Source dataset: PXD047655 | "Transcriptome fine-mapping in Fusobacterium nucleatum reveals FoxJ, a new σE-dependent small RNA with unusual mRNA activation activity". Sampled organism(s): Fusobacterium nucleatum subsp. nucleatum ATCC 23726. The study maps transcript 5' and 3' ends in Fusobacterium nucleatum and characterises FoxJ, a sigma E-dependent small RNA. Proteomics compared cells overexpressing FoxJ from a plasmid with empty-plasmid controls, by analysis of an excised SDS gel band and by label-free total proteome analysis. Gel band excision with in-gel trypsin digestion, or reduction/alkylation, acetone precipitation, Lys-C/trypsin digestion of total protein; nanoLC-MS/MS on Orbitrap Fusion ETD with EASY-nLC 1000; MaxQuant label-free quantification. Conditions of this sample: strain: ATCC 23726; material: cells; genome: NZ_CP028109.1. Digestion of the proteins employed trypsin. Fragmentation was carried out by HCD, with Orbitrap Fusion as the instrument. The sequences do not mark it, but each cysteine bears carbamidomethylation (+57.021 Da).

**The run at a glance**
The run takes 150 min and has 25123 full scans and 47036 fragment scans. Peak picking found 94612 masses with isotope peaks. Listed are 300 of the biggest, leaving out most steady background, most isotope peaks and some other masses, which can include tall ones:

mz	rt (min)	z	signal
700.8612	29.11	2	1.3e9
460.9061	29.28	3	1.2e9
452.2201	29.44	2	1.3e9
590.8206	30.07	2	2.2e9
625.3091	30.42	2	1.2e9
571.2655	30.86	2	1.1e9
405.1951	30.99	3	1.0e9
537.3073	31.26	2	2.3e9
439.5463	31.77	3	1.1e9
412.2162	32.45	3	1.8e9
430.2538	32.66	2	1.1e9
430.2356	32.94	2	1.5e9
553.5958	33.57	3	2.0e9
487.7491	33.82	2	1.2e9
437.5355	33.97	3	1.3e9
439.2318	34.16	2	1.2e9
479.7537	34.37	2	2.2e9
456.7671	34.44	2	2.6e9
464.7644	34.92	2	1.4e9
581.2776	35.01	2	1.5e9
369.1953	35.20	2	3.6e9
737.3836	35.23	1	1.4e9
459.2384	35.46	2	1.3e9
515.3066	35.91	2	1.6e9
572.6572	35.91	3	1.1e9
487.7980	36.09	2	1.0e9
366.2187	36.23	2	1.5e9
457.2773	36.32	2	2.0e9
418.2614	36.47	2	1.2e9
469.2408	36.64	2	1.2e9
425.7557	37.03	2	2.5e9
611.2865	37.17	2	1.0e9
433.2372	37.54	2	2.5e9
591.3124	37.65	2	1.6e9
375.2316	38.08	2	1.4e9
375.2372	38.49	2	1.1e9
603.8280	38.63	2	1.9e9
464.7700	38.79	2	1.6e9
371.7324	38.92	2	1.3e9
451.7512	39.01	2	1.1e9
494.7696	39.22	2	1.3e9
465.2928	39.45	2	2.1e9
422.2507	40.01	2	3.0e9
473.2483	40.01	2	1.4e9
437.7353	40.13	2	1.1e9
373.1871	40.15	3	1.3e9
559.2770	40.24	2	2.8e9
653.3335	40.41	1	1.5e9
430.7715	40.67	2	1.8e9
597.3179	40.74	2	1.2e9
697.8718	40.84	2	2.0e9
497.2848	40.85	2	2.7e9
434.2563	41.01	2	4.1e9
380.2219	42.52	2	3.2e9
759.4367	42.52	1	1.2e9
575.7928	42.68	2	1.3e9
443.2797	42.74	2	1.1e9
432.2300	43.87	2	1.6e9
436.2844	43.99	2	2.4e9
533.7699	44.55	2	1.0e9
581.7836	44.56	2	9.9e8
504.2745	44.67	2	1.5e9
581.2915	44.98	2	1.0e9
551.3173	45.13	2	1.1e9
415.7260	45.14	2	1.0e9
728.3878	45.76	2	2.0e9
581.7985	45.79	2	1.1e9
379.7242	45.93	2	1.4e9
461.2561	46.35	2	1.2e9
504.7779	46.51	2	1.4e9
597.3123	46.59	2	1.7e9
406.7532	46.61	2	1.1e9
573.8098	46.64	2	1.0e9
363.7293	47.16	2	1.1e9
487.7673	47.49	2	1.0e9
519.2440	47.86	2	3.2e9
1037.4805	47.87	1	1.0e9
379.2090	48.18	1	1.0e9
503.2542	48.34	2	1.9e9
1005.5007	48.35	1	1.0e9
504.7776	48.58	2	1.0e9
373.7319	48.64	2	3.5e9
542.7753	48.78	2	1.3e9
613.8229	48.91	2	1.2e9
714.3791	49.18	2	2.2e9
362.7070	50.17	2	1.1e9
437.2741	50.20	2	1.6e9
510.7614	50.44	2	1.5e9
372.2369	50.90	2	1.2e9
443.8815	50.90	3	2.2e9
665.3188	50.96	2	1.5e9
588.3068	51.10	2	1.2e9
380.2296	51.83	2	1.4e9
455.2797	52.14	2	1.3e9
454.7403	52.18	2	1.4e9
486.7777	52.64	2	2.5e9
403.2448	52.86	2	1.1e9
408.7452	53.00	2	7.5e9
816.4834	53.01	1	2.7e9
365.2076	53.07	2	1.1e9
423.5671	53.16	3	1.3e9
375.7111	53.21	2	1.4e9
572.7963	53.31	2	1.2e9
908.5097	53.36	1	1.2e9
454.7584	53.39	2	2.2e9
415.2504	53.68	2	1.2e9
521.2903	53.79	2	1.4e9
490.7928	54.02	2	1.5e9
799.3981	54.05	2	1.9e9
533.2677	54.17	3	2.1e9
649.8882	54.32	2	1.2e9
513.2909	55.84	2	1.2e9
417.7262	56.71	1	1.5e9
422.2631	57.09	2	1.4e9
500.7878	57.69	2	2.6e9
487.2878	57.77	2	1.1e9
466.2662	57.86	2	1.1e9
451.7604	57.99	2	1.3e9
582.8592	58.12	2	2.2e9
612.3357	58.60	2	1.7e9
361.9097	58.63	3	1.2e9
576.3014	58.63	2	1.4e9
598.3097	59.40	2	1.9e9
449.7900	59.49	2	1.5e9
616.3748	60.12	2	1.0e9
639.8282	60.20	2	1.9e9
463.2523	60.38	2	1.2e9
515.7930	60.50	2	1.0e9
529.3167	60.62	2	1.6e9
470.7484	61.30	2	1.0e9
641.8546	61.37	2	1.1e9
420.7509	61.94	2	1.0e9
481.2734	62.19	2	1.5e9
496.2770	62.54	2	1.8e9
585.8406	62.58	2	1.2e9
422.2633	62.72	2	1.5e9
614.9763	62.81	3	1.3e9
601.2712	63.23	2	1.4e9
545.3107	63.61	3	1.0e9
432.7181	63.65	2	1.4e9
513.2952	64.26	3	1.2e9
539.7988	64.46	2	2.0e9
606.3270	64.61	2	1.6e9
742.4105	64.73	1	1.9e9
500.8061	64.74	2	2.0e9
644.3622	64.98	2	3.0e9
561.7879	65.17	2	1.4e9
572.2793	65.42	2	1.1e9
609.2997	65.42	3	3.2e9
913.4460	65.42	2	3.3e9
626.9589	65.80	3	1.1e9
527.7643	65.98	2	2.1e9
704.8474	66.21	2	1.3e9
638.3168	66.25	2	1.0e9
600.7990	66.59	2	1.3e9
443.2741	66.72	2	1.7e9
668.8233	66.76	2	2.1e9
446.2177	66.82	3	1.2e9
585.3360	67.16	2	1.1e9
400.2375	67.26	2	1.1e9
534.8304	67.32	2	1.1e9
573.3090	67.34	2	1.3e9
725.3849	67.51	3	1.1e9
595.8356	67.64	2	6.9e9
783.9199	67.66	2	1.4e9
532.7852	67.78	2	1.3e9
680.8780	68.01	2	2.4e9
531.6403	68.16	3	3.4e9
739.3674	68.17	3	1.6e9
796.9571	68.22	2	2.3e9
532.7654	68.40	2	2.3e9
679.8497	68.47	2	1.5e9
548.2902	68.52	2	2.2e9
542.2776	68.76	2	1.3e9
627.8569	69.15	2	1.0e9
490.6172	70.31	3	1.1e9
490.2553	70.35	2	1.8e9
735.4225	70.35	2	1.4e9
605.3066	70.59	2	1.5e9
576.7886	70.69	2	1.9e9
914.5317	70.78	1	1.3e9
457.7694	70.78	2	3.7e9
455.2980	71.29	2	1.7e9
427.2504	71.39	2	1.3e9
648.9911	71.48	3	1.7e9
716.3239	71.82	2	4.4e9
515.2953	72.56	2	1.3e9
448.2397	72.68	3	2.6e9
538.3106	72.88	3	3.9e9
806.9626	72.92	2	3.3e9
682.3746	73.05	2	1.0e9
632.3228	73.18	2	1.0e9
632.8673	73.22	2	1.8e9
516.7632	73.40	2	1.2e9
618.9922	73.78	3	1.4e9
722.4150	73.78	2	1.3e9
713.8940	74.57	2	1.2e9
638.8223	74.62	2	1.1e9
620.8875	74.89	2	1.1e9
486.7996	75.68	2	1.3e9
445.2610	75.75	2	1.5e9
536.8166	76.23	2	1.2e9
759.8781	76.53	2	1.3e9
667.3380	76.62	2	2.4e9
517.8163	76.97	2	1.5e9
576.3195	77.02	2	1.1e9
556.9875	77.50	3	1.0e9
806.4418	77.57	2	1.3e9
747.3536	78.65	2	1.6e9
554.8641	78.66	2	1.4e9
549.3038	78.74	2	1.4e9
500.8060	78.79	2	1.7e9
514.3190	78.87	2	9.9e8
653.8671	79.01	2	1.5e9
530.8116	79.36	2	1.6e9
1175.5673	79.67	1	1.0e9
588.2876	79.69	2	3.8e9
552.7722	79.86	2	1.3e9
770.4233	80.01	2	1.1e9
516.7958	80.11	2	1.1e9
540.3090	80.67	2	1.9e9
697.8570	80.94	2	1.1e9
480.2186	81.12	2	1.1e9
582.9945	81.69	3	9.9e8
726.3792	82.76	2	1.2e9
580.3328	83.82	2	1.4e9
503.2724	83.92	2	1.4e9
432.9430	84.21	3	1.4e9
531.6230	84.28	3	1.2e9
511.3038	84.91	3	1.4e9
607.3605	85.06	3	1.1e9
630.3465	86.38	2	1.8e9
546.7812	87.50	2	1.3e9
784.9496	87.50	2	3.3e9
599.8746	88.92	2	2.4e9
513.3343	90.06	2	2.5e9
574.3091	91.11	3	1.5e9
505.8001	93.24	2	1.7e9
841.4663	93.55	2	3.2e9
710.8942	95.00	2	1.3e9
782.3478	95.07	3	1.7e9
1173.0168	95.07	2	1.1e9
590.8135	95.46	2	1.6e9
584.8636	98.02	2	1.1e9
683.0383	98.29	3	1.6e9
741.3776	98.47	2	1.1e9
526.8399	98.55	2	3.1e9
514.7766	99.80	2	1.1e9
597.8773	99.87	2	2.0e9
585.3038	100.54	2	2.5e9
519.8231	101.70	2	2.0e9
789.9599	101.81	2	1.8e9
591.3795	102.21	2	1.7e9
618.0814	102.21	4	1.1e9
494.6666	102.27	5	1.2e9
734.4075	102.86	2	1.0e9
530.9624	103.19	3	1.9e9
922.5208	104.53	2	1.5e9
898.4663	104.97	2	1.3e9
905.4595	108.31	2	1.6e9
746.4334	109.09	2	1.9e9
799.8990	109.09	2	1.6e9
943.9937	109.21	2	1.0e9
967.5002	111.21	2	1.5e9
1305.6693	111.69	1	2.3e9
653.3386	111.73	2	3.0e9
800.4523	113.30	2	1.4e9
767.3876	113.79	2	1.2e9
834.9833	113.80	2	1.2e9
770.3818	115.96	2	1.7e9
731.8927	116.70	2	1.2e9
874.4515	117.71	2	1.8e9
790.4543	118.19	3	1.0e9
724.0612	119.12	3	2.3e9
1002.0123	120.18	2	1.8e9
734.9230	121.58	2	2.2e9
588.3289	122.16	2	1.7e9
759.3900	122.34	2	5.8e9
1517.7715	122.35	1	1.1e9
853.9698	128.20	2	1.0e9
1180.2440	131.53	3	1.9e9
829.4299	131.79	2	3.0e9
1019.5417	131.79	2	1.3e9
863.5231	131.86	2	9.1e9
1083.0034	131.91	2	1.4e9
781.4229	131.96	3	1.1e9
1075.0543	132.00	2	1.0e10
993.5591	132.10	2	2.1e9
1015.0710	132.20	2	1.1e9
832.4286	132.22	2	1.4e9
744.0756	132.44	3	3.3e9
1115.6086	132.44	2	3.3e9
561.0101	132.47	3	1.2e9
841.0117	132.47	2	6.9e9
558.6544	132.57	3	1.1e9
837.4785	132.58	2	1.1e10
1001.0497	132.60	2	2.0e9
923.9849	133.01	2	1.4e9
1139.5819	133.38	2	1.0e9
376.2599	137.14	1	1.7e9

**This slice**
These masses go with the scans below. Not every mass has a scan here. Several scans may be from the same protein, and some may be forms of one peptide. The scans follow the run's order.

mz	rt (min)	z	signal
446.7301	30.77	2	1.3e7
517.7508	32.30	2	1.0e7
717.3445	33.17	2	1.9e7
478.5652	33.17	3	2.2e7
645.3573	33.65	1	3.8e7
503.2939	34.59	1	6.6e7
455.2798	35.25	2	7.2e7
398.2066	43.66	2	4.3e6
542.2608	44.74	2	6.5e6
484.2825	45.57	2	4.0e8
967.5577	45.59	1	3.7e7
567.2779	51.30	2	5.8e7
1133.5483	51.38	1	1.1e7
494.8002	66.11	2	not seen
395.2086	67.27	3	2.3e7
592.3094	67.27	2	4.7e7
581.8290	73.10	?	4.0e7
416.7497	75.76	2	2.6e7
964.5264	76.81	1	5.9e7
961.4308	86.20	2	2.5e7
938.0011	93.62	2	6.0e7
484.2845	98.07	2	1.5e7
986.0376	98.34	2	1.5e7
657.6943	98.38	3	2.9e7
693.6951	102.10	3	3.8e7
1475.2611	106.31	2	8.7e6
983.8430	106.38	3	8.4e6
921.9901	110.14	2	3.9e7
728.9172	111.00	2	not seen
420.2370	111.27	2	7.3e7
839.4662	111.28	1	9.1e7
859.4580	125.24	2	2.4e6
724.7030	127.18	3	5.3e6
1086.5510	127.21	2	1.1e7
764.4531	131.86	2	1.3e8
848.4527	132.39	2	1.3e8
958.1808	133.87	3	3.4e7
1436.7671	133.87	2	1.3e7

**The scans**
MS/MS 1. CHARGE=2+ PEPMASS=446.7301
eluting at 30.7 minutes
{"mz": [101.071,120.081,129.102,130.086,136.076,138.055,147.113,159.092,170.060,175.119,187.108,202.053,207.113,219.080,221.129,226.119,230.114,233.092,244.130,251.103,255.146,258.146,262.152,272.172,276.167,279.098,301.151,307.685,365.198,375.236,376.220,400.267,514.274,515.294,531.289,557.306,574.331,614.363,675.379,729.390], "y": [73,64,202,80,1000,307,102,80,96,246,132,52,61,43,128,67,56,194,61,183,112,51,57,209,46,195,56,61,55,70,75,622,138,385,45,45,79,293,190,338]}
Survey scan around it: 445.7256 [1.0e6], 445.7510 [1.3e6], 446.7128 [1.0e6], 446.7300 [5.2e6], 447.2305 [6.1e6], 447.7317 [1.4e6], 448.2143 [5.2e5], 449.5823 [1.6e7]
First choice: YDVDKPR
Probability: 0.99
Source protein: Glutamine--fructose-6-phosphate aminotransferase [isomerizing] (glmS, Q8RG65)
Fragment matches:
175.119,y1
272.172,y2
400.267,y3
515.294,y4
614.363,y5
307.685,y5(2+)
729.390,y6
365.198,y6(2+)
279.098,b2
255.146,y2-NH3
251.103,a2
244.130,int(DK)
136.076,imm. Y

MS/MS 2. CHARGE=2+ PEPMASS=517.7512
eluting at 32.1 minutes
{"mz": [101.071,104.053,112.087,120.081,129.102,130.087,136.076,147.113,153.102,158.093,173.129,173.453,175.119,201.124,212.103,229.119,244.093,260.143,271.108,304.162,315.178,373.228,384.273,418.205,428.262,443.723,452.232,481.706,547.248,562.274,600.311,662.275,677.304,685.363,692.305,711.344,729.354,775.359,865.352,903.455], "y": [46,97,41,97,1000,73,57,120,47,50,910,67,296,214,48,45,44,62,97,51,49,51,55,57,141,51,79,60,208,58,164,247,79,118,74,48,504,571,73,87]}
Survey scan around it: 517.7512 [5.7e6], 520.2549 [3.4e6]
First choice: MKLDENER
Probability: 0.99
Source protein: V-type ATP synthase subunit D (atpD, Q8RI80)
Fragment matches:
175.119,y1
304.162,y2
418.205,y3
547.248,y4
662.275,y5
775.359,y6
903.455,y7
452.232,y7(2+)
260.143,b2
373.228,b3
158.093,y1-NH3
443.723,y7-NH3(2+)
104.053,imm. M
112.087,imm. R-NH3

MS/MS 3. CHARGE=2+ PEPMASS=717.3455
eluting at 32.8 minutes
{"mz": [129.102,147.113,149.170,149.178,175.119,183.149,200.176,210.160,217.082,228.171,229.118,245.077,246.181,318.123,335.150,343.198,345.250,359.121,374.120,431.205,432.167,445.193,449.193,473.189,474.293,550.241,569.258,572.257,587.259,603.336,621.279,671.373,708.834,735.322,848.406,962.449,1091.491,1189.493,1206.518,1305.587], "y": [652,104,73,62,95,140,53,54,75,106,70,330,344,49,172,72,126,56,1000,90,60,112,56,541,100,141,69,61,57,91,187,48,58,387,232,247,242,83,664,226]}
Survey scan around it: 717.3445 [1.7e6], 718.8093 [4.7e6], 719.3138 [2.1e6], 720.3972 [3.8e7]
First choice: KVDENLNATNCR
Probability: 0.99
Source protein: CRISPR-associated regulatory protein, DevR family (cst2, D5RD29)
Fragment matches:
175.119,y1
335.150,y2
449.193,y3
550.241,y4
621.279,y5
735.322,y6
848.406,y7
962.449,y8
1091.491,y9
1206.518,y10
1305.587,y11
228.171,b2
343.198,b3
318.123,y2-NH3
432.167,y3-NH3
1189.493,y10-NH3
210.160,b2-H2O
569.258,b5-NH3
200.176,a2
708.834,precursor-NH3(2+)
217.082,int(DE-CO)
245.077,int(DE)
359.121,int(DEN)

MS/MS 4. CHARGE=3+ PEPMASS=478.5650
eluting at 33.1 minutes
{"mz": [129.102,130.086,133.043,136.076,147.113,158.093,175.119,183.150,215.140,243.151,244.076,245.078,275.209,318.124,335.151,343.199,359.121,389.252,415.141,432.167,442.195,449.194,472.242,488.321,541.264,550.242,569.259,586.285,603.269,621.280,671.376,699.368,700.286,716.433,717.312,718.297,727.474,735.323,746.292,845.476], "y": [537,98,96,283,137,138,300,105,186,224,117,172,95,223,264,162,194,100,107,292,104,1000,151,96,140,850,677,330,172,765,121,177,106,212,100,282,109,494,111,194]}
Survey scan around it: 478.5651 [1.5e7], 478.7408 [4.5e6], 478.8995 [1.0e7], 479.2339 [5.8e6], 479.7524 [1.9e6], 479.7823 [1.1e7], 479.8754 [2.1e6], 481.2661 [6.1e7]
The same neutral mass as scan 3, at another charge and at about the same time. Recurring here: that scan's b3, y1, y2, y3, y4, y5 and y6.
First choice: KVDENLNATNCR
Probability: 0.99
Source protein: CRISPR-associated regulatory protein, DevR family (cst2, D5RD29)
Fragment matches:
175.119,y1
335.151,y2
449.194,y3
550.242,y4
621.280,y5
735.323,y6
343.199,b3
472.242,b4
586.285,b5
699.368,b6
158.093,y1-NH3
318.124,y2-NH3
432.167,y3-NH3
603.269,y5-H2O
717.312,y6-H2O
718.297,y6-NH3
569.259,b5-NH3
541.264,b10-H2O(2+)
671.376,a6
245.078,int(DE)
359.121,int(DEN)
133.043,imm. C(cam)

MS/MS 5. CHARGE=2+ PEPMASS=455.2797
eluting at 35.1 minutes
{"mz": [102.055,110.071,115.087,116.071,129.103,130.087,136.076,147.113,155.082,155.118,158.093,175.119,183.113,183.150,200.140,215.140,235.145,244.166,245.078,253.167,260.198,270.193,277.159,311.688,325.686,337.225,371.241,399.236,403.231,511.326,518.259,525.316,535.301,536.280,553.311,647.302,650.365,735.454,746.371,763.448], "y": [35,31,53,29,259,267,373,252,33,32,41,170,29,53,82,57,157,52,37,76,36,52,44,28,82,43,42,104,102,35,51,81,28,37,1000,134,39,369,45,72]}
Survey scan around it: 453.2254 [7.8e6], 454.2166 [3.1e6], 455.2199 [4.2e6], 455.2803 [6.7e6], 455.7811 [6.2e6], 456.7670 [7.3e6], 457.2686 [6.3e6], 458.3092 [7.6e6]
First choice: LREPGPIK
Probability: 0.99
Source protein: PTS system, glucose subfamily, IIA component (ptbA, D5REF6)
Fragment matches:
147.113,y1
260.198,y2
511.326,y5
270.193,b2
399.236,b3
553.311,b5
277.159,b5(2+)
650.365,b6
325.686,b6(2+)
763.448,b7
129.103,y1-H2O
130.087,y1-NH3
253.167,b2-NH3
535.301,b5-H2O
536.280,b5-NH3
371.241,a3
525.316,a5
735.454,a7
155.082,int(PG)
102.055,imm. E

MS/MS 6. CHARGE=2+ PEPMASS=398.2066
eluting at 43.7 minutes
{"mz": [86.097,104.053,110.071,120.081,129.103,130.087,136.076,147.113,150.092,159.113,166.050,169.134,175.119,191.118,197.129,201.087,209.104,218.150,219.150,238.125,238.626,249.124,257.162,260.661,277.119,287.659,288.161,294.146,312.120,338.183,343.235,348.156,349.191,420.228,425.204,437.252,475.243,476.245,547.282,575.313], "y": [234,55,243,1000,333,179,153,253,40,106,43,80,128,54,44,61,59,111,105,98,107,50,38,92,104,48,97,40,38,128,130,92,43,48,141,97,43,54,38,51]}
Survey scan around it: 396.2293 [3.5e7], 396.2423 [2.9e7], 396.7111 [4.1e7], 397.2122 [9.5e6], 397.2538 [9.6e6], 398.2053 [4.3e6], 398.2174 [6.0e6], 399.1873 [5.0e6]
First choice: VFEAMAK
Probability: 0.99
Source protein: APC family permease (PSR69_03480, A0AAX3MF69)
Fragment matches:
147.113,y1
218.150,y2
349.191,y3
420.228,y4
129.103,y1-H2O
130.087,y1-NH3
219.150,a2
348.156,int(FEA)
104.053,imm. M
120.081,imm. F

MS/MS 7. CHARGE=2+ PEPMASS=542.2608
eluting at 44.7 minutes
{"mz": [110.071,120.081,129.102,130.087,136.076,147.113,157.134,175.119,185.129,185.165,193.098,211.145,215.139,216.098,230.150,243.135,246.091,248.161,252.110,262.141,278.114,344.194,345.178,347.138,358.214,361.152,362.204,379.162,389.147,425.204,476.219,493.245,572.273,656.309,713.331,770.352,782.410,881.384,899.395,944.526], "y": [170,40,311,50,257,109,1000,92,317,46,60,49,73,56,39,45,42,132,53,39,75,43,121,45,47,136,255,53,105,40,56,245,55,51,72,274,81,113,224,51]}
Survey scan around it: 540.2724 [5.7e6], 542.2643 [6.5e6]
First choice: ALEGGYMNTK
Probability: 0.99
Source protein: CRISPR-associated regulatory protein, DevR family (cst2, D5RD29)
Fragment matches:
147.113,y1
248.161,y2
362.204,y3
493.245,y4
656.309,y5
713.331,y6
770.352,y7
899.395,y8
185.129,b2
129.102,y1-H2O
130.087,y1-NH3
230.150,y2-H2O
344.194,y3-H2O
345.178,y3-NH3
476.219,y4-NH3
881.384,y8-H2O
157.134,a2
215.139,int(LE-CO)
216.098,int(NT)
243.135,int(LE)
246.091,int(MN)
278.114,int(GGY)
347.138,int(MNT)
136.076,imm. Y

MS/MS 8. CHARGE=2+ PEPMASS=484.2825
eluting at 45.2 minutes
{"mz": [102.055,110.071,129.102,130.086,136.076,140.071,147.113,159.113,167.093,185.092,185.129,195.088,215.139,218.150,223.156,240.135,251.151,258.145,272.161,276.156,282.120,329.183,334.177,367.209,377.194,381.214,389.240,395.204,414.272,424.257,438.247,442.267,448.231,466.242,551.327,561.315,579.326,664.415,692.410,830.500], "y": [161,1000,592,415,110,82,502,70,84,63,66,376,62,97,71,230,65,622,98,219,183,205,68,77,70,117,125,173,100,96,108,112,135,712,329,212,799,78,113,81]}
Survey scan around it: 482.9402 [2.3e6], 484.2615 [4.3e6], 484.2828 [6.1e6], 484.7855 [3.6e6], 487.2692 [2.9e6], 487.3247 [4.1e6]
First choice: HGSIALIEK
Probability: 0.99
Source protein: Glutamine--fructose-6-phosphate aminotransferase [isomerizing] (glmS, Q8RG65)
Fragment matches:
147.113,y1
276.156,y2
389.240,y3
830.500,y8
195.088,b2
282.120,b3
395.204,b4
466.242,b5
579.326,b6
692.410,b7
129.102,y1-H2O
130.086,y1-NH3
258.145,y2-H2O
377.194,b4-H2O
448.231,b5-H2O
561.315,b6-H2O
167.093,a2
367.209,a4
438.247,a5
551.327,a6
664.415,a7
185.129,int(IA)
272.161,int(SIA)
329.183,int(GSIA)
102.055,imm. E
110.071,imm. H

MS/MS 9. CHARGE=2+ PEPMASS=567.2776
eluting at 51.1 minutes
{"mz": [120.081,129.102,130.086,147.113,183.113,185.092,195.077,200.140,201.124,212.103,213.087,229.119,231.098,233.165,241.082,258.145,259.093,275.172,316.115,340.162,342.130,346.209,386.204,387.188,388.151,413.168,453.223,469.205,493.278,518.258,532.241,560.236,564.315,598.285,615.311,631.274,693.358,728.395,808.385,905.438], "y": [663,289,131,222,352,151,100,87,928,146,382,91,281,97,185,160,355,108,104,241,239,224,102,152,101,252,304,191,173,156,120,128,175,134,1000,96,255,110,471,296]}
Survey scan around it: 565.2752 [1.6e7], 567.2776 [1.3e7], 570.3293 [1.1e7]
First choice: EVPDEAFAQK
Probability: 0.99
Source protein: PTS system, glucose subfamily, IIA component (ptbA, D5REF6)
Fragment matches:
147.113,y1
275.172,y2
346.209,y3
493.278,y4
564.315,y5
693.358,y6
808.385,y7
905.438,y8
453.223,y8(2+)
229.119,b2
129.102,y1-H2O
130.086,y1-NH3
258.145,y2-NH3
201.124,a2
185.092,int(PD-CO)
213.087,int(PD)
316.115,int(DEA)
342.130,int(PDE)
413.168,int(PDEA)
560.236,int(PDEAF)
631.274,int(PDEAFA)
120.081,imm. F

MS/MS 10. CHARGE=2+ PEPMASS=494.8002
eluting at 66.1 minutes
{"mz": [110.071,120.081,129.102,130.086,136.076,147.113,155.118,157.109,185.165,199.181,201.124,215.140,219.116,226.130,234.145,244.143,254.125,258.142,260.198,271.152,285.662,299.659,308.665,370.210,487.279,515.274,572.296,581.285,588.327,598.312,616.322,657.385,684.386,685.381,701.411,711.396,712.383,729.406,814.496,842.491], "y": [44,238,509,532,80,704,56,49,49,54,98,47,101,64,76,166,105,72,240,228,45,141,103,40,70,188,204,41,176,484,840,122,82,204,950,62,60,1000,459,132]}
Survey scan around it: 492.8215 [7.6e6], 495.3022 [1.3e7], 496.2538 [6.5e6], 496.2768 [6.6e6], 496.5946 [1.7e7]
First choice: RNPFTLIK
Probability: 0.99
Source protein: Transporter, dicarboxylate/amino acid:cation Na+/H+ symporter family protein (dctP, D5RD70)
Fragment matches:
147.113,y1
260.198,y2
271.152,b2
515.274,b4
258.142,b4(2+)
616.322,b5
308.665,b5(2+)
729.406,b6
842.491,b7
129.102,y1-H2O
130.086,y1-NH3
254.125,b2-NH3
598.312,b5-H2O
299.659,b5-H2O(2+)
711.396,b6-H2O
712.383,b6-NH3
487.279,a4
588.327,a5
701.411,a6
814.496,a7
215.140,int(TL)
120.081,imm. F

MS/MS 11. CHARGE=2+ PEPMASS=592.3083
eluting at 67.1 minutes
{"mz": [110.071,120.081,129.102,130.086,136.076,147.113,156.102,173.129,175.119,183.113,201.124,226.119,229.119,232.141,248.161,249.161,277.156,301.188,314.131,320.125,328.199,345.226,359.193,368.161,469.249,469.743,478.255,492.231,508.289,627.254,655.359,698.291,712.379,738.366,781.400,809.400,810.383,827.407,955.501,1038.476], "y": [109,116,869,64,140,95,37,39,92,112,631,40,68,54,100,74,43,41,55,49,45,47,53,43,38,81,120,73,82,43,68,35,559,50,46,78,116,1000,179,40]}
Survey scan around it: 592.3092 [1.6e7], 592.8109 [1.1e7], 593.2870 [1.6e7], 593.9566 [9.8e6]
First choice: DIKN(deam)GFYLGR
Probability: 0.99
Source protein: Glutamine--fructose-6-phosphate aminotransferase [isomerizing] (glmS, Q8RG65)
Fragment matches:
175.119,y1
232.141,y2
345.226,y3
508.289,y4
655.359,y5
712.379,y6
827.407,y7
955.501,y8
478.255,y8(2+)
229.119,b2
328.199,y3-NH3
810.383,y7-NH3
469.743,y8-NH3(2+)
201.124,a2
249.161,int(YL-CO)
277.156,int(YL)
320.125,int(N(deam)GF)
368.161,int(GFY)
120.081,imm. F
136.076,imm. Y

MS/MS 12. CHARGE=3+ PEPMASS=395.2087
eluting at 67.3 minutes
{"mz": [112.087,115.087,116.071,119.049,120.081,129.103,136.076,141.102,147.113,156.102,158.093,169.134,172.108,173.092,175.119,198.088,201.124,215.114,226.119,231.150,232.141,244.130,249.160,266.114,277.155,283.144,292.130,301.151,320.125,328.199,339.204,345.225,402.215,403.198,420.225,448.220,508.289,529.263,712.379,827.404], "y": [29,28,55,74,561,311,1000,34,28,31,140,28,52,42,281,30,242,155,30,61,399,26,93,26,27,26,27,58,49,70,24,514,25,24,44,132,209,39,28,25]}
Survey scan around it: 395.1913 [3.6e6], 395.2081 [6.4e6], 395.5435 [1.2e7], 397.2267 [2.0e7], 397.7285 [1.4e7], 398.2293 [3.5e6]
Same neutral mass as scan 11, at another charge and at about the same time. The peaks in common include scan 11's y1, y2, y3, y4, y6 and y7.
First choice: DIKN(deam)GFYLGR
Probability: 0.98
Source protein: Glutamine--fructose-6-phosphate aminotransferase [isomerizing] (glmS, Q8RG65)
Fragment matches:
175.119,y1
232.141,y2
345.225,y3
508.289,y4
712.379,y6
827.404,y7
529.263,b5
158.093,y1-NH3
215.114,y2-NH3
328.199,y3-NH3
339.204,b3-H2O
201.124,a2
244.130,int(KN(deam))
249.160,int(YL-CO)
277.155,int(YL)
301.151,int(KN(deam)G)
320.125,int(N(deam)GF)
448.220,int(KN(deam)GF)
112.087,imm. R-NH3
120.081,imm. F
136.076,imm. Y

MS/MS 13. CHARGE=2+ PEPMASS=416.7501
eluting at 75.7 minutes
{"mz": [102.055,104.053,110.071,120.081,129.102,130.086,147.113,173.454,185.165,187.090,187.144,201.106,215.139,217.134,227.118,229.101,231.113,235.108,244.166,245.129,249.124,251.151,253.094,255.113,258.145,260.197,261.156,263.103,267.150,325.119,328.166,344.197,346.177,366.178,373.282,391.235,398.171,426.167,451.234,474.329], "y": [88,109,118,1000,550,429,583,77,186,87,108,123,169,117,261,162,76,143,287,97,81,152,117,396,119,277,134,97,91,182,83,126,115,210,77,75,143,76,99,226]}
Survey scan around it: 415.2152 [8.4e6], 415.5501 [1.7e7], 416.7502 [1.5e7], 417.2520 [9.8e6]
First choice: NPFTLIK
Probability: 0.75
Next best: something unlisted (0.25)
Source protein: Transporter, dicarboxylate/amino acid:cation Na+/H+ symporter family protein (dctP, D5RD70), if the peptide is right
Fragment matches:
147.113,y1
260.197,y2
373.282,y3
474.329,y4
129.102,y1-H2O
130.086,y1-NH3
328.166,int(PFT-H2O)
346.177,int(PFT)
120.081,imm. F

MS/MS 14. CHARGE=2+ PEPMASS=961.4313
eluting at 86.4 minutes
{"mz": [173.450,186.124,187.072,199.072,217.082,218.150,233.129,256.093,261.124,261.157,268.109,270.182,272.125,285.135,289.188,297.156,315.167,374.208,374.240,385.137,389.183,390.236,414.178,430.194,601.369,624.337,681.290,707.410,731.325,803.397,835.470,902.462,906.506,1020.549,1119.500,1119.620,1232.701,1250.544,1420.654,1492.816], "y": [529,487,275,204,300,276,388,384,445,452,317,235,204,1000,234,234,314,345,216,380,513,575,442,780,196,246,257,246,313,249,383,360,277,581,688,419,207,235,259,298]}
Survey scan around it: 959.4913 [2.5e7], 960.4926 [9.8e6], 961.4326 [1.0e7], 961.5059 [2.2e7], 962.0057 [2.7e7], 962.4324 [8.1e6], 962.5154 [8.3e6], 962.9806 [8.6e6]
First choice: DASEVGLMPYQYEYEK
Probability: 0.90
Source protein: CRISPR-associated regulatory protein, DevR family (cst2, D5RD29)
Fragment matches:
731.325,y5
1119.500,y8
1250.544,y9
1420.654,y11
187.072,b2
256.093,b3-H2O
385.137,b4-H2O
Likely co-fragmented peptide: GKEDPYLVNAGAGFITAAK (2+), giving b2 186.124, y2 218.150, y3 289.188, b3 315.167, y4 390.236, b4 430.194, y7 707.410, b7 803.397, y9 835.470, b8 902.462, y10 906.506, y11 1020.549, y12 1119.620, y13 1232.701, y15 1492.816

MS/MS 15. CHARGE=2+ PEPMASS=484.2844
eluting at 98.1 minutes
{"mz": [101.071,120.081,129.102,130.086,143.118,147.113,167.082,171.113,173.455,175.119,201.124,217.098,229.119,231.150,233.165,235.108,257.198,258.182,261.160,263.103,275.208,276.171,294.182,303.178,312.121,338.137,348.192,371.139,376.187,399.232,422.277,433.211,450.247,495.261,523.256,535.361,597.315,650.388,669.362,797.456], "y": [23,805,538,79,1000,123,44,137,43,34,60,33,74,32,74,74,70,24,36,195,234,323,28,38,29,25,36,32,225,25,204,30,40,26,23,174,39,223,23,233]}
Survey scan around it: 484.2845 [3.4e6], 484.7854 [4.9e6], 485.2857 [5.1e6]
First choice: GLFDIFKK
Probability: 0.99
Source protein: PTS system, glucose subfamily, IIA component (ptbA, D5REF6)
Fragment matches:
147.113,y1
275.208,y2
422.277,y3
535.361,y4
650.388,y5
797.456,y6
399.232,y6(2+)
171.113,b2
433.211,b4
129.102,y1-H2O
130.086,y1-NH3
257.198,y2-H2O
258.182,y2-NH3
143.118,a2
201.124,int(DI-CO)
229.119,int(DI)
233.165,int(LF-CO)
235.108,int(FD-CO)
261.160,int(LF)
263.103,int(FD)
276.171,int(FK)
376.187,int(LFD)
523.256,int(FDIF)
120.081,imm. F

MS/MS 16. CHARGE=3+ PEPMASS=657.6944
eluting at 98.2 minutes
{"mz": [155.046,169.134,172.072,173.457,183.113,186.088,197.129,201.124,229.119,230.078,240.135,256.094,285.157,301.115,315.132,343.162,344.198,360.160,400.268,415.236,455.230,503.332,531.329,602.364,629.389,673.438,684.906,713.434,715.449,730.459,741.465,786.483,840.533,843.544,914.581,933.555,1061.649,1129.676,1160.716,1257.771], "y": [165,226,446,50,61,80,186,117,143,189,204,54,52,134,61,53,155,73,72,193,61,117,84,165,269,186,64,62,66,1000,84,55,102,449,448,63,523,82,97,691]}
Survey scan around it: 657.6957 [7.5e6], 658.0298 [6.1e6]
First choice: GNLDNAEPVFAIGGLSLRK
Probability: 0.99
Source protein: CRISPR-associated regulatory protein, DevR family (cst2, D5RD29)
Fragment matches:
503.332,y4
673.438,y6
730.459,y7
843.544,y8
914.581,y9
1061.649,y10
531.329,y10(2+)
1160.716,y11
1257.771,y12
629.389,y12(2+)
172.072,b2
285.157,b3
713.434,y7-NH3
684.906,y13-H2O(2+)
155.046,b2-NH3
169.134,int(PV-CO)
183.113,int(LS-H2O)
186.088,int(NA)
197.129,int(PV)
201.124,int(LS)
229.119,int(LD)
230.078,int(DN)
301.115,int(DNA)
315.132,int(NAE)
343.162,int(NLD)
344.198,int(PVF)
415.236,int(PVFA)

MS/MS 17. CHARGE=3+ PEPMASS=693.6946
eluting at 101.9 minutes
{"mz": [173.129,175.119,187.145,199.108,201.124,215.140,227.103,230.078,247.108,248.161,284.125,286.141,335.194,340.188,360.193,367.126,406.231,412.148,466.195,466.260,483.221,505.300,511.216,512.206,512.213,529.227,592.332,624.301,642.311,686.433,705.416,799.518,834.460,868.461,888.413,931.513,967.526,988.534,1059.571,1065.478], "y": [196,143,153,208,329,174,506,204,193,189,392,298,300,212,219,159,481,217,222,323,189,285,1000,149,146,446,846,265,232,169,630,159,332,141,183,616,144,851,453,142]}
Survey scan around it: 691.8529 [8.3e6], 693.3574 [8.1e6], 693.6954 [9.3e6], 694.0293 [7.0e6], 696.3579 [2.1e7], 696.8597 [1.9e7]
First choice: EADNVIYTLAGPEISVASTK isolated at M+1
Probability: 0.99
Source protein: Glutamine--fructose-6-phosphate aminotransferase [isomerizing] (glmS, Q8RG65)
Fragment matches:
248.161,y2
335.194,y3
406.231,y4
505.300,y5
592.332,y6
705.416,y7
834.460,y8
931.513,y9
466.260,y9(2+)
988.534,y10
1059.571,y11
529.227,b5
642.311,b6
412.148,b4-H2O
511.216,b5-H2O
624.301,b6-H2O
888.413,b8-H2O
173.129,int(IS-CO)
187.145,int(TL-CO)
199.108,int(PE-CO)
201.124,int(IS)
215.140,int(TL)
227.103,int(PE)
230.078,int(DN)
284.125,int(GPE)
340.188,int(PEI)

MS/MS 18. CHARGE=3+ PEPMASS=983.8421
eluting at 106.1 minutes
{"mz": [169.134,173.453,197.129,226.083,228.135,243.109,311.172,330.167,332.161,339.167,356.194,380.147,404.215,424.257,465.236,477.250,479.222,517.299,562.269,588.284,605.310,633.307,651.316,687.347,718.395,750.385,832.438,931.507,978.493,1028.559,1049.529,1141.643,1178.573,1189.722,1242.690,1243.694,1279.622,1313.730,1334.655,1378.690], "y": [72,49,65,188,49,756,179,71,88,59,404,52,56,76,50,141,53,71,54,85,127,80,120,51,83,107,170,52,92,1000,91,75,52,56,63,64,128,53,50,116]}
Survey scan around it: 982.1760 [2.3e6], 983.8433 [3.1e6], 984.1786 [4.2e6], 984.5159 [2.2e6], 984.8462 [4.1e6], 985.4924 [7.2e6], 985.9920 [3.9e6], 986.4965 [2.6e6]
First choice: NQIPAYFTAVGTQSSAATIPVNIQCGLK
Probability: 0.90
Source protein: Transporter, dicarboxylate/amino acid:cation Na+/H+ symporter family protein (dctP, D5RD70)
Fragment matches:
477.250,y4
605.310,y5
718.395,y6
832.438,y7
931.507,y8
1028.559,y9
1141.643,y10
1242.690,y11
1313.730,y12
243.109,b2
356.194,b3
687.347,b6
588.284,y5-NH3
226.083,b2-NH3
339.167,b3-NH3
169.134,int(PV-CO)
197.129,int(PV)
228.135,int(NI)
311.172,int(PVN)
332.161,int(PAY)
424.257,int(IPVN)
651.316,int(PAYFTA)
1243.694,y11 isotope

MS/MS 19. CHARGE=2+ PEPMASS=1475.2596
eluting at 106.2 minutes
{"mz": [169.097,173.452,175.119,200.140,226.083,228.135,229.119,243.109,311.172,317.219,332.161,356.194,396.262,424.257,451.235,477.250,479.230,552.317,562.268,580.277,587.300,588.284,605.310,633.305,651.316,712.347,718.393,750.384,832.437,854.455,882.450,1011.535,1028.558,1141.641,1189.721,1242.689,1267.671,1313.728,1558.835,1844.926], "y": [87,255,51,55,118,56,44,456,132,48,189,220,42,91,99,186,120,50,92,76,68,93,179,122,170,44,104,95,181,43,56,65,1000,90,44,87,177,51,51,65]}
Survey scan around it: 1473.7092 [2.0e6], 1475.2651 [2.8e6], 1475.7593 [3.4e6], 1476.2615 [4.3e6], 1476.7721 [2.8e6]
Same neutral mass as scan 18, in a different charge state and at about the same time. Recurring here: scan 18's y4, y5, y6, y7, y9, y10, y11 and y12.
First choice: NQIPAYFTAVGTQSSAATIPVNIQCGLK
Probability: 0.90
Source protein: Transporter, dicarboxylate/amino acid:cation Na+/H+ symporter family protein (dctP, D5RD70)
Fragment matches:
317.219,y3
477.250,y4
605.310,y5
718.393,y6
832.437,y7
1028.558,y9
1141.641,y10
1242.689,y11
1313.728,y12
1558.835,y15
243.109,b2
356.194,b3
588.284,y5-NH3
1011.535,y9-NH3
226.083,b2-NH3
169.097,int(PA)
200.140,int(NI-CO)
228.135,int(NI)
311.172,int(PVN)
332.161,int(PAY)
424.257,int(IPVN)
479.230,int(PAYF)
552.317,int(PVNIQ)
580.277,int(PAYFT)
651.316,int(PAYFTA)
712.347,int(PVNIQC)

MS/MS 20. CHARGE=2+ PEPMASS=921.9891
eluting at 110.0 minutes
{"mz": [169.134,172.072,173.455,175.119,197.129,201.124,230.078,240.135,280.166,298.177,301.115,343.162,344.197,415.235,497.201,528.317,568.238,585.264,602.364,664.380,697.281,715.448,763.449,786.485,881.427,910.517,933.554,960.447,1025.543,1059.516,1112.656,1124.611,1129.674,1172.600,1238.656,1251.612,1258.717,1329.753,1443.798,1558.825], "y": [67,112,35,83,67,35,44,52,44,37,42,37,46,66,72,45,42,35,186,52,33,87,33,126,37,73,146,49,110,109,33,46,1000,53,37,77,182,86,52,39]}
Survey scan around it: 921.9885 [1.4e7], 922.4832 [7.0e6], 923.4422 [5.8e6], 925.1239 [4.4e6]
Compared with scan 16, the neutral mass is about 128.10 Da lighter. Recurring here: scan 16's b2. Moved by the same mass: that scan's y7 to 602.364 (y6 here), y8 to 715.448 (y7 here), y9 to 786.485 (y8 here), y10 to 933.554 (y9 here), y12 to 1129.674 (y11 here).
First choice: GNLDNAEPVFAIGGLSLR
Probability: 0.99
Source protein: CRISPR-associated regulatory protein, DevR family (cst2, D5RD29)
Fragment matches:
175.119,y1
602.364,y6
715.448,y7
786.485,y8
933.554,y9
1129.674,y11
1258.717,y12
1329.753,y13
1443.798,y14
1558.825,y15
172.072,b2
585.264,b6
528.317,y5-NH3
1112.656,y11-NH3
497.201,b5-NH3
568.238,b6-NH3
697.281,b7-NH3
169.134,int(PV-CO)
197.129,int(PV)
201.124,int(LS)
230.078,int(DN)
301.115,int(DNA)
343.162,int(NLD)
344.197,int(PVF)
415.235,int(PVFA)

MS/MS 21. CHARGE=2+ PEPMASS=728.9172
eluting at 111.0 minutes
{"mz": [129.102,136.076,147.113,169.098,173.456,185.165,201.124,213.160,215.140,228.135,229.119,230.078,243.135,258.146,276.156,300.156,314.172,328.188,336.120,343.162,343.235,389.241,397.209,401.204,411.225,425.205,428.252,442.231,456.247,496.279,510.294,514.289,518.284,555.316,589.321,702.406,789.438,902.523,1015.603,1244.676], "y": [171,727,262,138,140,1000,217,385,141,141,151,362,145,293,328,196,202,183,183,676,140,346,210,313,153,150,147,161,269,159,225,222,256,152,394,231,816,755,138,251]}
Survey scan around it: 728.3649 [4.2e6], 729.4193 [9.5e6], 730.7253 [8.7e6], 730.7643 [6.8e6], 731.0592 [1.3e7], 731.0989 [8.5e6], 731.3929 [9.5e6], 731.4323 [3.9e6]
First choice: VLDNLLSLAEIEK
Probability: 0.99
Source protein: V-type ATP synthase subunit D (atpD, Q8RI80)
Fragment matches:
147.113,y1
276.156,y2
389.241,y3
518.284,y4
589.321,y5
702.406,y6
789.438,y7
902.523,y8
1015.603,y9
1244.676,y11
213.160,b2
328.188,b3
442.231,b4
555.316,b5
129.102,y1-H2O
258.146,y2-H2O
425.205,b4-NH3
185.165,a2
201.124,int(LS)
215.140,int(EI-CO)
228.135,int(NL)
229.119,int(LD)
230.078,int(DN)
243.135,int(EI)
314.172,int(LAE)
343.162,int(LDN)
401.204,int(SLAE)
428.252,int(NLLS)
456.247,int(LDNL)

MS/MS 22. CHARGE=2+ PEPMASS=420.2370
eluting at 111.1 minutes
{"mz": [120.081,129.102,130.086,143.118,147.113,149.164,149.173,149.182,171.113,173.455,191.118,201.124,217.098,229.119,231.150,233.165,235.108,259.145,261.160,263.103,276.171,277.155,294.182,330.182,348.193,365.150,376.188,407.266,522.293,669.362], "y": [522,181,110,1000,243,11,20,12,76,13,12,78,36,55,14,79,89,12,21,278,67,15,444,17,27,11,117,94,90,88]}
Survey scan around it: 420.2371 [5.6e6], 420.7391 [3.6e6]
Compared with scan 15, this peptide measures about 128.09 Da lighter. The peaks in common include that scan's b2 and y1. Moved by the same mass: scan 15's y3 to 294.182 (y2 here), y4 to 407.266 (y3 here), y5 to 522.293 (y4 here), y6 to 669.362 (y5 here).
First choice: GLFDIFK
Probability: 0.99
Source protein: PTS system, glucose subfamily, IIA component (ptbA, D5REF6)
Fragment matches:
147.113,y1
294.182,y2
407.266,y3
522.293,y4
669.362,y5
171.113,b2
129.102,y1-H2O
130.086,y1-NH3
276.171,y2-H2O
277.155,y2-NH3
143.118,a2
201.124,int(DI-CO)
229.119,int(DI)
233.165,int(LF-CO)
235.108,int(FD-CO)
261.160,int(LF)
263.103,int(FD)
376.188,int(LFD)
120.081,imm. F

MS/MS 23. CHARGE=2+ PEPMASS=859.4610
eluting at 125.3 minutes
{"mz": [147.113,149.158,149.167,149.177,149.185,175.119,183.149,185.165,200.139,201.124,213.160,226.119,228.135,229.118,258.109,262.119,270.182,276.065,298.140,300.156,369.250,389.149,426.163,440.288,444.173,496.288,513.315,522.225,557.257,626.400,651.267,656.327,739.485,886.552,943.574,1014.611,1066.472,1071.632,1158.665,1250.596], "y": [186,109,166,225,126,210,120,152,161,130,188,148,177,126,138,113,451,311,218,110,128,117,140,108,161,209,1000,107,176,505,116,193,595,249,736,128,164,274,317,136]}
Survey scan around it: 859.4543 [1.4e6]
First choice: GVLVVAISTNLEMDEK
Probability: 0.90
Source protein: Glutamine--fructose-6-phosphate aminotransferase [isomerizing] (glmS, Q8RG65)
Fragment matches:
147.113,y1
522.225,y4
651.267,y5
1066.472,y9
1250.596,y11
270.182,b3
369.250,b4

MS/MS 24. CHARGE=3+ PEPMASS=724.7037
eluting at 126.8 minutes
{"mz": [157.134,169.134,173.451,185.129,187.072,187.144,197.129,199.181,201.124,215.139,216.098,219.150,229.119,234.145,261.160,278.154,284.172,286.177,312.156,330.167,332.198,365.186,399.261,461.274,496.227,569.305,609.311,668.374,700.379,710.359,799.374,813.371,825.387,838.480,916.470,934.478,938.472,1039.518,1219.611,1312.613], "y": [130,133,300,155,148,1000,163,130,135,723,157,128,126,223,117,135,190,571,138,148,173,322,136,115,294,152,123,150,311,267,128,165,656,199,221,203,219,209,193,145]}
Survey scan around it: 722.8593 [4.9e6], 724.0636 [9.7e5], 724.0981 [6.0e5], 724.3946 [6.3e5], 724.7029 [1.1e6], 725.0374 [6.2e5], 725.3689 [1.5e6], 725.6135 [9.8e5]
First choice: TLAIFVSQSGETIDTLMSMK
Probability: 0.99
Source protein: Glutamine--fructose-6-phosphate aminotransferase [isomerizing] (glmS, Q8RG65)
Fragment matches:
278.154,y2
365.186,y3
496.227,y4
609.311,y5
710.359,y6
825.387,y7
938.472,y8
1039.518,y9
1312.613,y12
215.139,b2
286.177,b3
399.261,b4
197.129,b2-H2O
187.144,a2
157.134,int(LA-CO)
185.129,int(LA)
187.072,int(GE)
201.124,int(ID-CO)
216.098,int(SQ)
229.119,int(ID)
261.160,int(IF)
312.156,int(TID-H2O)
330.167,int(TID)
332.198,int(AIF)

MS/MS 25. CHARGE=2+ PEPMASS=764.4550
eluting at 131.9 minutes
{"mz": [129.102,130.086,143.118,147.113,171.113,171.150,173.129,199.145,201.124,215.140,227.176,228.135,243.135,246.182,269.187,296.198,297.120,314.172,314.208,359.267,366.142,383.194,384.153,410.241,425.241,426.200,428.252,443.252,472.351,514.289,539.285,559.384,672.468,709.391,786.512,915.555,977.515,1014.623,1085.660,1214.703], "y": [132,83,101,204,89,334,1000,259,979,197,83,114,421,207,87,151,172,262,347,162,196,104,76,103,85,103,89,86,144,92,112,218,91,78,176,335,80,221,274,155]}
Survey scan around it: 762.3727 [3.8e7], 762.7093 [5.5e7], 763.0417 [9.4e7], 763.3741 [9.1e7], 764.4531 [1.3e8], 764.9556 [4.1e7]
First choice: SLLEAVENLSLIVK
Probability: 0.99
Source protein: CRISPR-associated regulatory protein, DevR family (cst2, D5RD29)
Fragment matches:
147.113,y1
246.182,y2
359.267,y3
472.351,y4
559.384,y5
672.468,y6
786.512,y7
915.555,y8
1014.623,y9
1085.660,y10
1214.703,y11
201.124,b2
314.208,b3
443.252,b4
514.289,b5
129.102,y1-H2O
130.086,y1-NH3
296.198,b3-H2O
425.241,b4-H2O
173.129,a2
143.118,int(AV-CO)
171.113,int(AV)
215.140,int(LE-CO)
227.176,int(LL)
228.135,int(NL)
243.135,int(LE)
314.172,int(LEA)
428.252,int(NLSL)

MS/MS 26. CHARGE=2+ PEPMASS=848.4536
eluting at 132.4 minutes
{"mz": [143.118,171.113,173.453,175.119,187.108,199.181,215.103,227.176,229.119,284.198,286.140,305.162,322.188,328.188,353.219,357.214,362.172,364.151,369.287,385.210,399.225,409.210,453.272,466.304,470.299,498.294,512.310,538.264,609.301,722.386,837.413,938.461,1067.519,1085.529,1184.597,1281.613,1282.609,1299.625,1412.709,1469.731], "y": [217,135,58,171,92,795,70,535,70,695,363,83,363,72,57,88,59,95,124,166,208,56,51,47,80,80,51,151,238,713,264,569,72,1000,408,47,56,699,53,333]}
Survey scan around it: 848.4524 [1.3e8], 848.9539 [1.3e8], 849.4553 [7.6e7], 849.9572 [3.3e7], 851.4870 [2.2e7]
First choice: LLGIDVFTDIASEFR
Probability: 0.99
Source protein: Glutamine--fructose-6-phosphate aminotransferase [isomerizing] (glmS, Q8RG65)
Fragment matches:
175.119,y1
322.188,y2
538.264,y4
609.301,y5
722.386,y6
837.413,y7
938.461,y8
1085.529,y9
1184.597,y10
1299.625,y11
1412.709,y12
1469.731,y13
227.176,b2
284.198,b3
512.310,b5
305.162,y2-NH3
1067.519,y9-H2O
1281.613,y11-H2O
1282.609,y11-NH3
199.181,a2
143.118,int(LG-CO)
171.113,int(LG)
187.108,int(DV-CO)
215.103,int(DV)
229.119,int(ID)
286.140,int(GID)
328.188,int(IDV)
362.172,int(DVF)
364.151,int(FTD)
385.210,int(GIDV)
399.225,int(LGID)

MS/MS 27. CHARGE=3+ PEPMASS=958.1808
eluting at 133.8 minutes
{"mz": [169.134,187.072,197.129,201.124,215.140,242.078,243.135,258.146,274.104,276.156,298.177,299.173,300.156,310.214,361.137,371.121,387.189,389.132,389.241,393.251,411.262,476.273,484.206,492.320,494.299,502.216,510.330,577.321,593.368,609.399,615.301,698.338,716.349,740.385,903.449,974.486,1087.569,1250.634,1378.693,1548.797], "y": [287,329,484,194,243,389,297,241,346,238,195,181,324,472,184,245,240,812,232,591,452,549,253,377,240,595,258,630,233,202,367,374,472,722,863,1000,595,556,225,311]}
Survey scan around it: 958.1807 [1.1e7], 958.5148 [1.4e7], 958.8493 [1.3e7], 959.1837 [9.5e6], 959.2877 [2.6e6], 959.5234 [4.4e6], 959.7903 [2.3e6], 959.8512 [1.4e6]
First choice: DSGELLTPVLTVVGLQYLAYYTSLEK
Probability: 0.99
Source protein: Glutamine--fructose-6-phosphate aminotransferase [isomerizing] (glmS, Q8RG65)
Fragment matches:
276.156,y2
389.241,y3
476.273,y4
577.321,y5
740.385,y6
903.449,y7
974.486,y8
1087.569,y9
1250.634,y10
1378.693,y11
1548.797,y13
389.132,b4
502.216,b5
615.301,b6
716.349,b7
258.146,y2-H2O
242.078,b3-H2O
371.121,b4-H2O
484.206,b5-H2O
698.338,b7-H2O
361.137,a4
169.134,int(PV-CO)
187.072,int(GE)
197.129,int(PV)
201.124,int(TV)
215.140,int(LT)
243.135,int(EL)
274.104,int(SGE)
298.177,int(TPV)
299.173,int(GLQ)
300.156,int(GEL)
310.214,int(PVL)
387.189,int(SGEL)
411.262,int(LTPV)
510.330,int(PVLTV)
609.399,int(PVLTVV)

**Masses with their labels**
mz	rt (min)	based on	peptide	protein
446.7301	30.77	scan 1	YDVDKPR	glmS
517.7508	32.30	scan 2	MKLDENER	atpD
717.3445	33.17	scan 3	KVDENLNATNCR	cst2
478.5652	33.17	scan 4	KVDENLNATNCR	cst2
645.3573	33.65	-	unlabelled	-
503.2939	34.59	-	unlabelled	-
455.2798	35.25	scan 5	LREPGPIK	ptbA
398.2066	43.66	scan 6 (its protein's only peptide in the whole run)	VFEAMAK	APC family permease (A0AAX3MF69) (rests on one peptide)
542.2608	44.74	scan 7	ALEGGYMNTK	cst2
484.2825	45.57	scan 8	HGSIALIEK	glmS
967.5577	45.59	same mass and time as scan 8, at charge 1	HGSIALIEK	glmS
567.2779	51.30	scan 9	EVPDEAFAQK	ptbA
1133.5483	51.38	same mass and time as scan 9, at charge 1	EVPDEAFAQK	ptbA
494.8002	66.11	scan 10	RNPFTLIK	dctP
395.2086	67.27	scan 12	DIKN(deam)GFYLGR	glmS
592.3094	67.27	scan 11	DIKN(deam)GFYLGR	glmS
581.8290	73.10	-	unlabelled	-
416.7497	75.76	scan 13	NPFTLIK (uncertain)	dctP, if the peptide is right
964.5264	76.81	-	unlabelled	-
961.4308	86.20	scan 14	DASEVGLMPYQYEYEK	cst2
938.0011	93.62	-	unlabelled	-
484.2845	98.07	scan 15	GLFDIFKK	ptbA
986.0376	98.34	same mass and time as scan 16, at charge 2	GNLDNAEPVFAIGGLSLRK	cst2
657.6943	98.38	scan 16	GNLDNAEPVFAIGGLSLRK	cst2
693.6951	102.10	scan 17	EADNVIYTLAGPEISVASTK isolated at M+1	glmS
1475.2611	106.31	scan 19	NQIPAYFTAVGTQSSAATIPVNIQCGLK	dctP
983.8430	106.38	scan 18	NQIPAYFTAVGTQSSAATIPVNIQCGLK	dctP
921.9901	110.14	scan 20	GNLDNAEPVFAIGGLSLR	cst2
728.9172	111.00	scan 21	VLDNLLSLAEIEK	atpD
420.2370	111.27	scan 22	GLFDIFK	ptbA
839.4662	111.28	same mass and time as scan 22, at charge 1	GLFDIFK	ptbA
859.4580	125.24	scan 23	GVLVVAISTNLEMDEK	glmS
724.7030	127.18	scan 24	TLAIFVSQSGETIDTLMSMK	glmS
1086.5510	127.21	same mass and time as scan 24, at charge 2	TLAIFVSQSGETIDTLMSMK	glmS
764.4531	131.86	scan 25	SLLEAVENLSLIVK	cst2
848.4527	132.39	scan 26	LLGIDVFTDIASEFR	glmS
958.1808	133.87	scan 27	DSGELLTPVLTVVGLQYLAYYTSLEK	glmS
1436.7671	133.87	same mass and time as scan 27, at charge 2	DSGELLTPVLTVVGLQYLAYYTSLEK	glmS

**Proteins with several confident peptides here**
- Scans 1, 8, 11, 12, 17, 23, 24, 26 and 27: 8 peptides of Glutamine--fructose-6-phosphate aminotransferase [isomerizing] (glmS, Q8RG65). These scans cover residues 317-331, 341-360, 383-402, 463-472, 504-528, 565-590 and 592-598 of its 607 residues.
- Scans 2 and 21: 2 peptides of V-type ATP synthase subunit D (atpD, Q8RI80). These scans cover residues 139-151 and 187-194 of its 211 residues.
- Scans 3, 4, 7, 14, 16, 20 and 25: 6 peptides of CRISPR-associated regulatory protein, DevR family (cst2, D5RD29). These scans cover residues 71-92, 146-161 and 197-229 of its 300 residues.
- Scans 5, 9, 15 and 22: 4 peptides of PTS system, glucose subfamily, IIA component (ptbA, D5REF6). These scans cover residues 2-9, 30-39 and 101-108 of its 164 residues.
- Scans 10, 18 and 19: 2 peptides of Transporter, dicarboxylate/amino acid:cation Na+/H+ symporter family protein (dctP, D5RD70). These scans cover residues 244-279 of its 408 residues. Scan 13 may belong here too.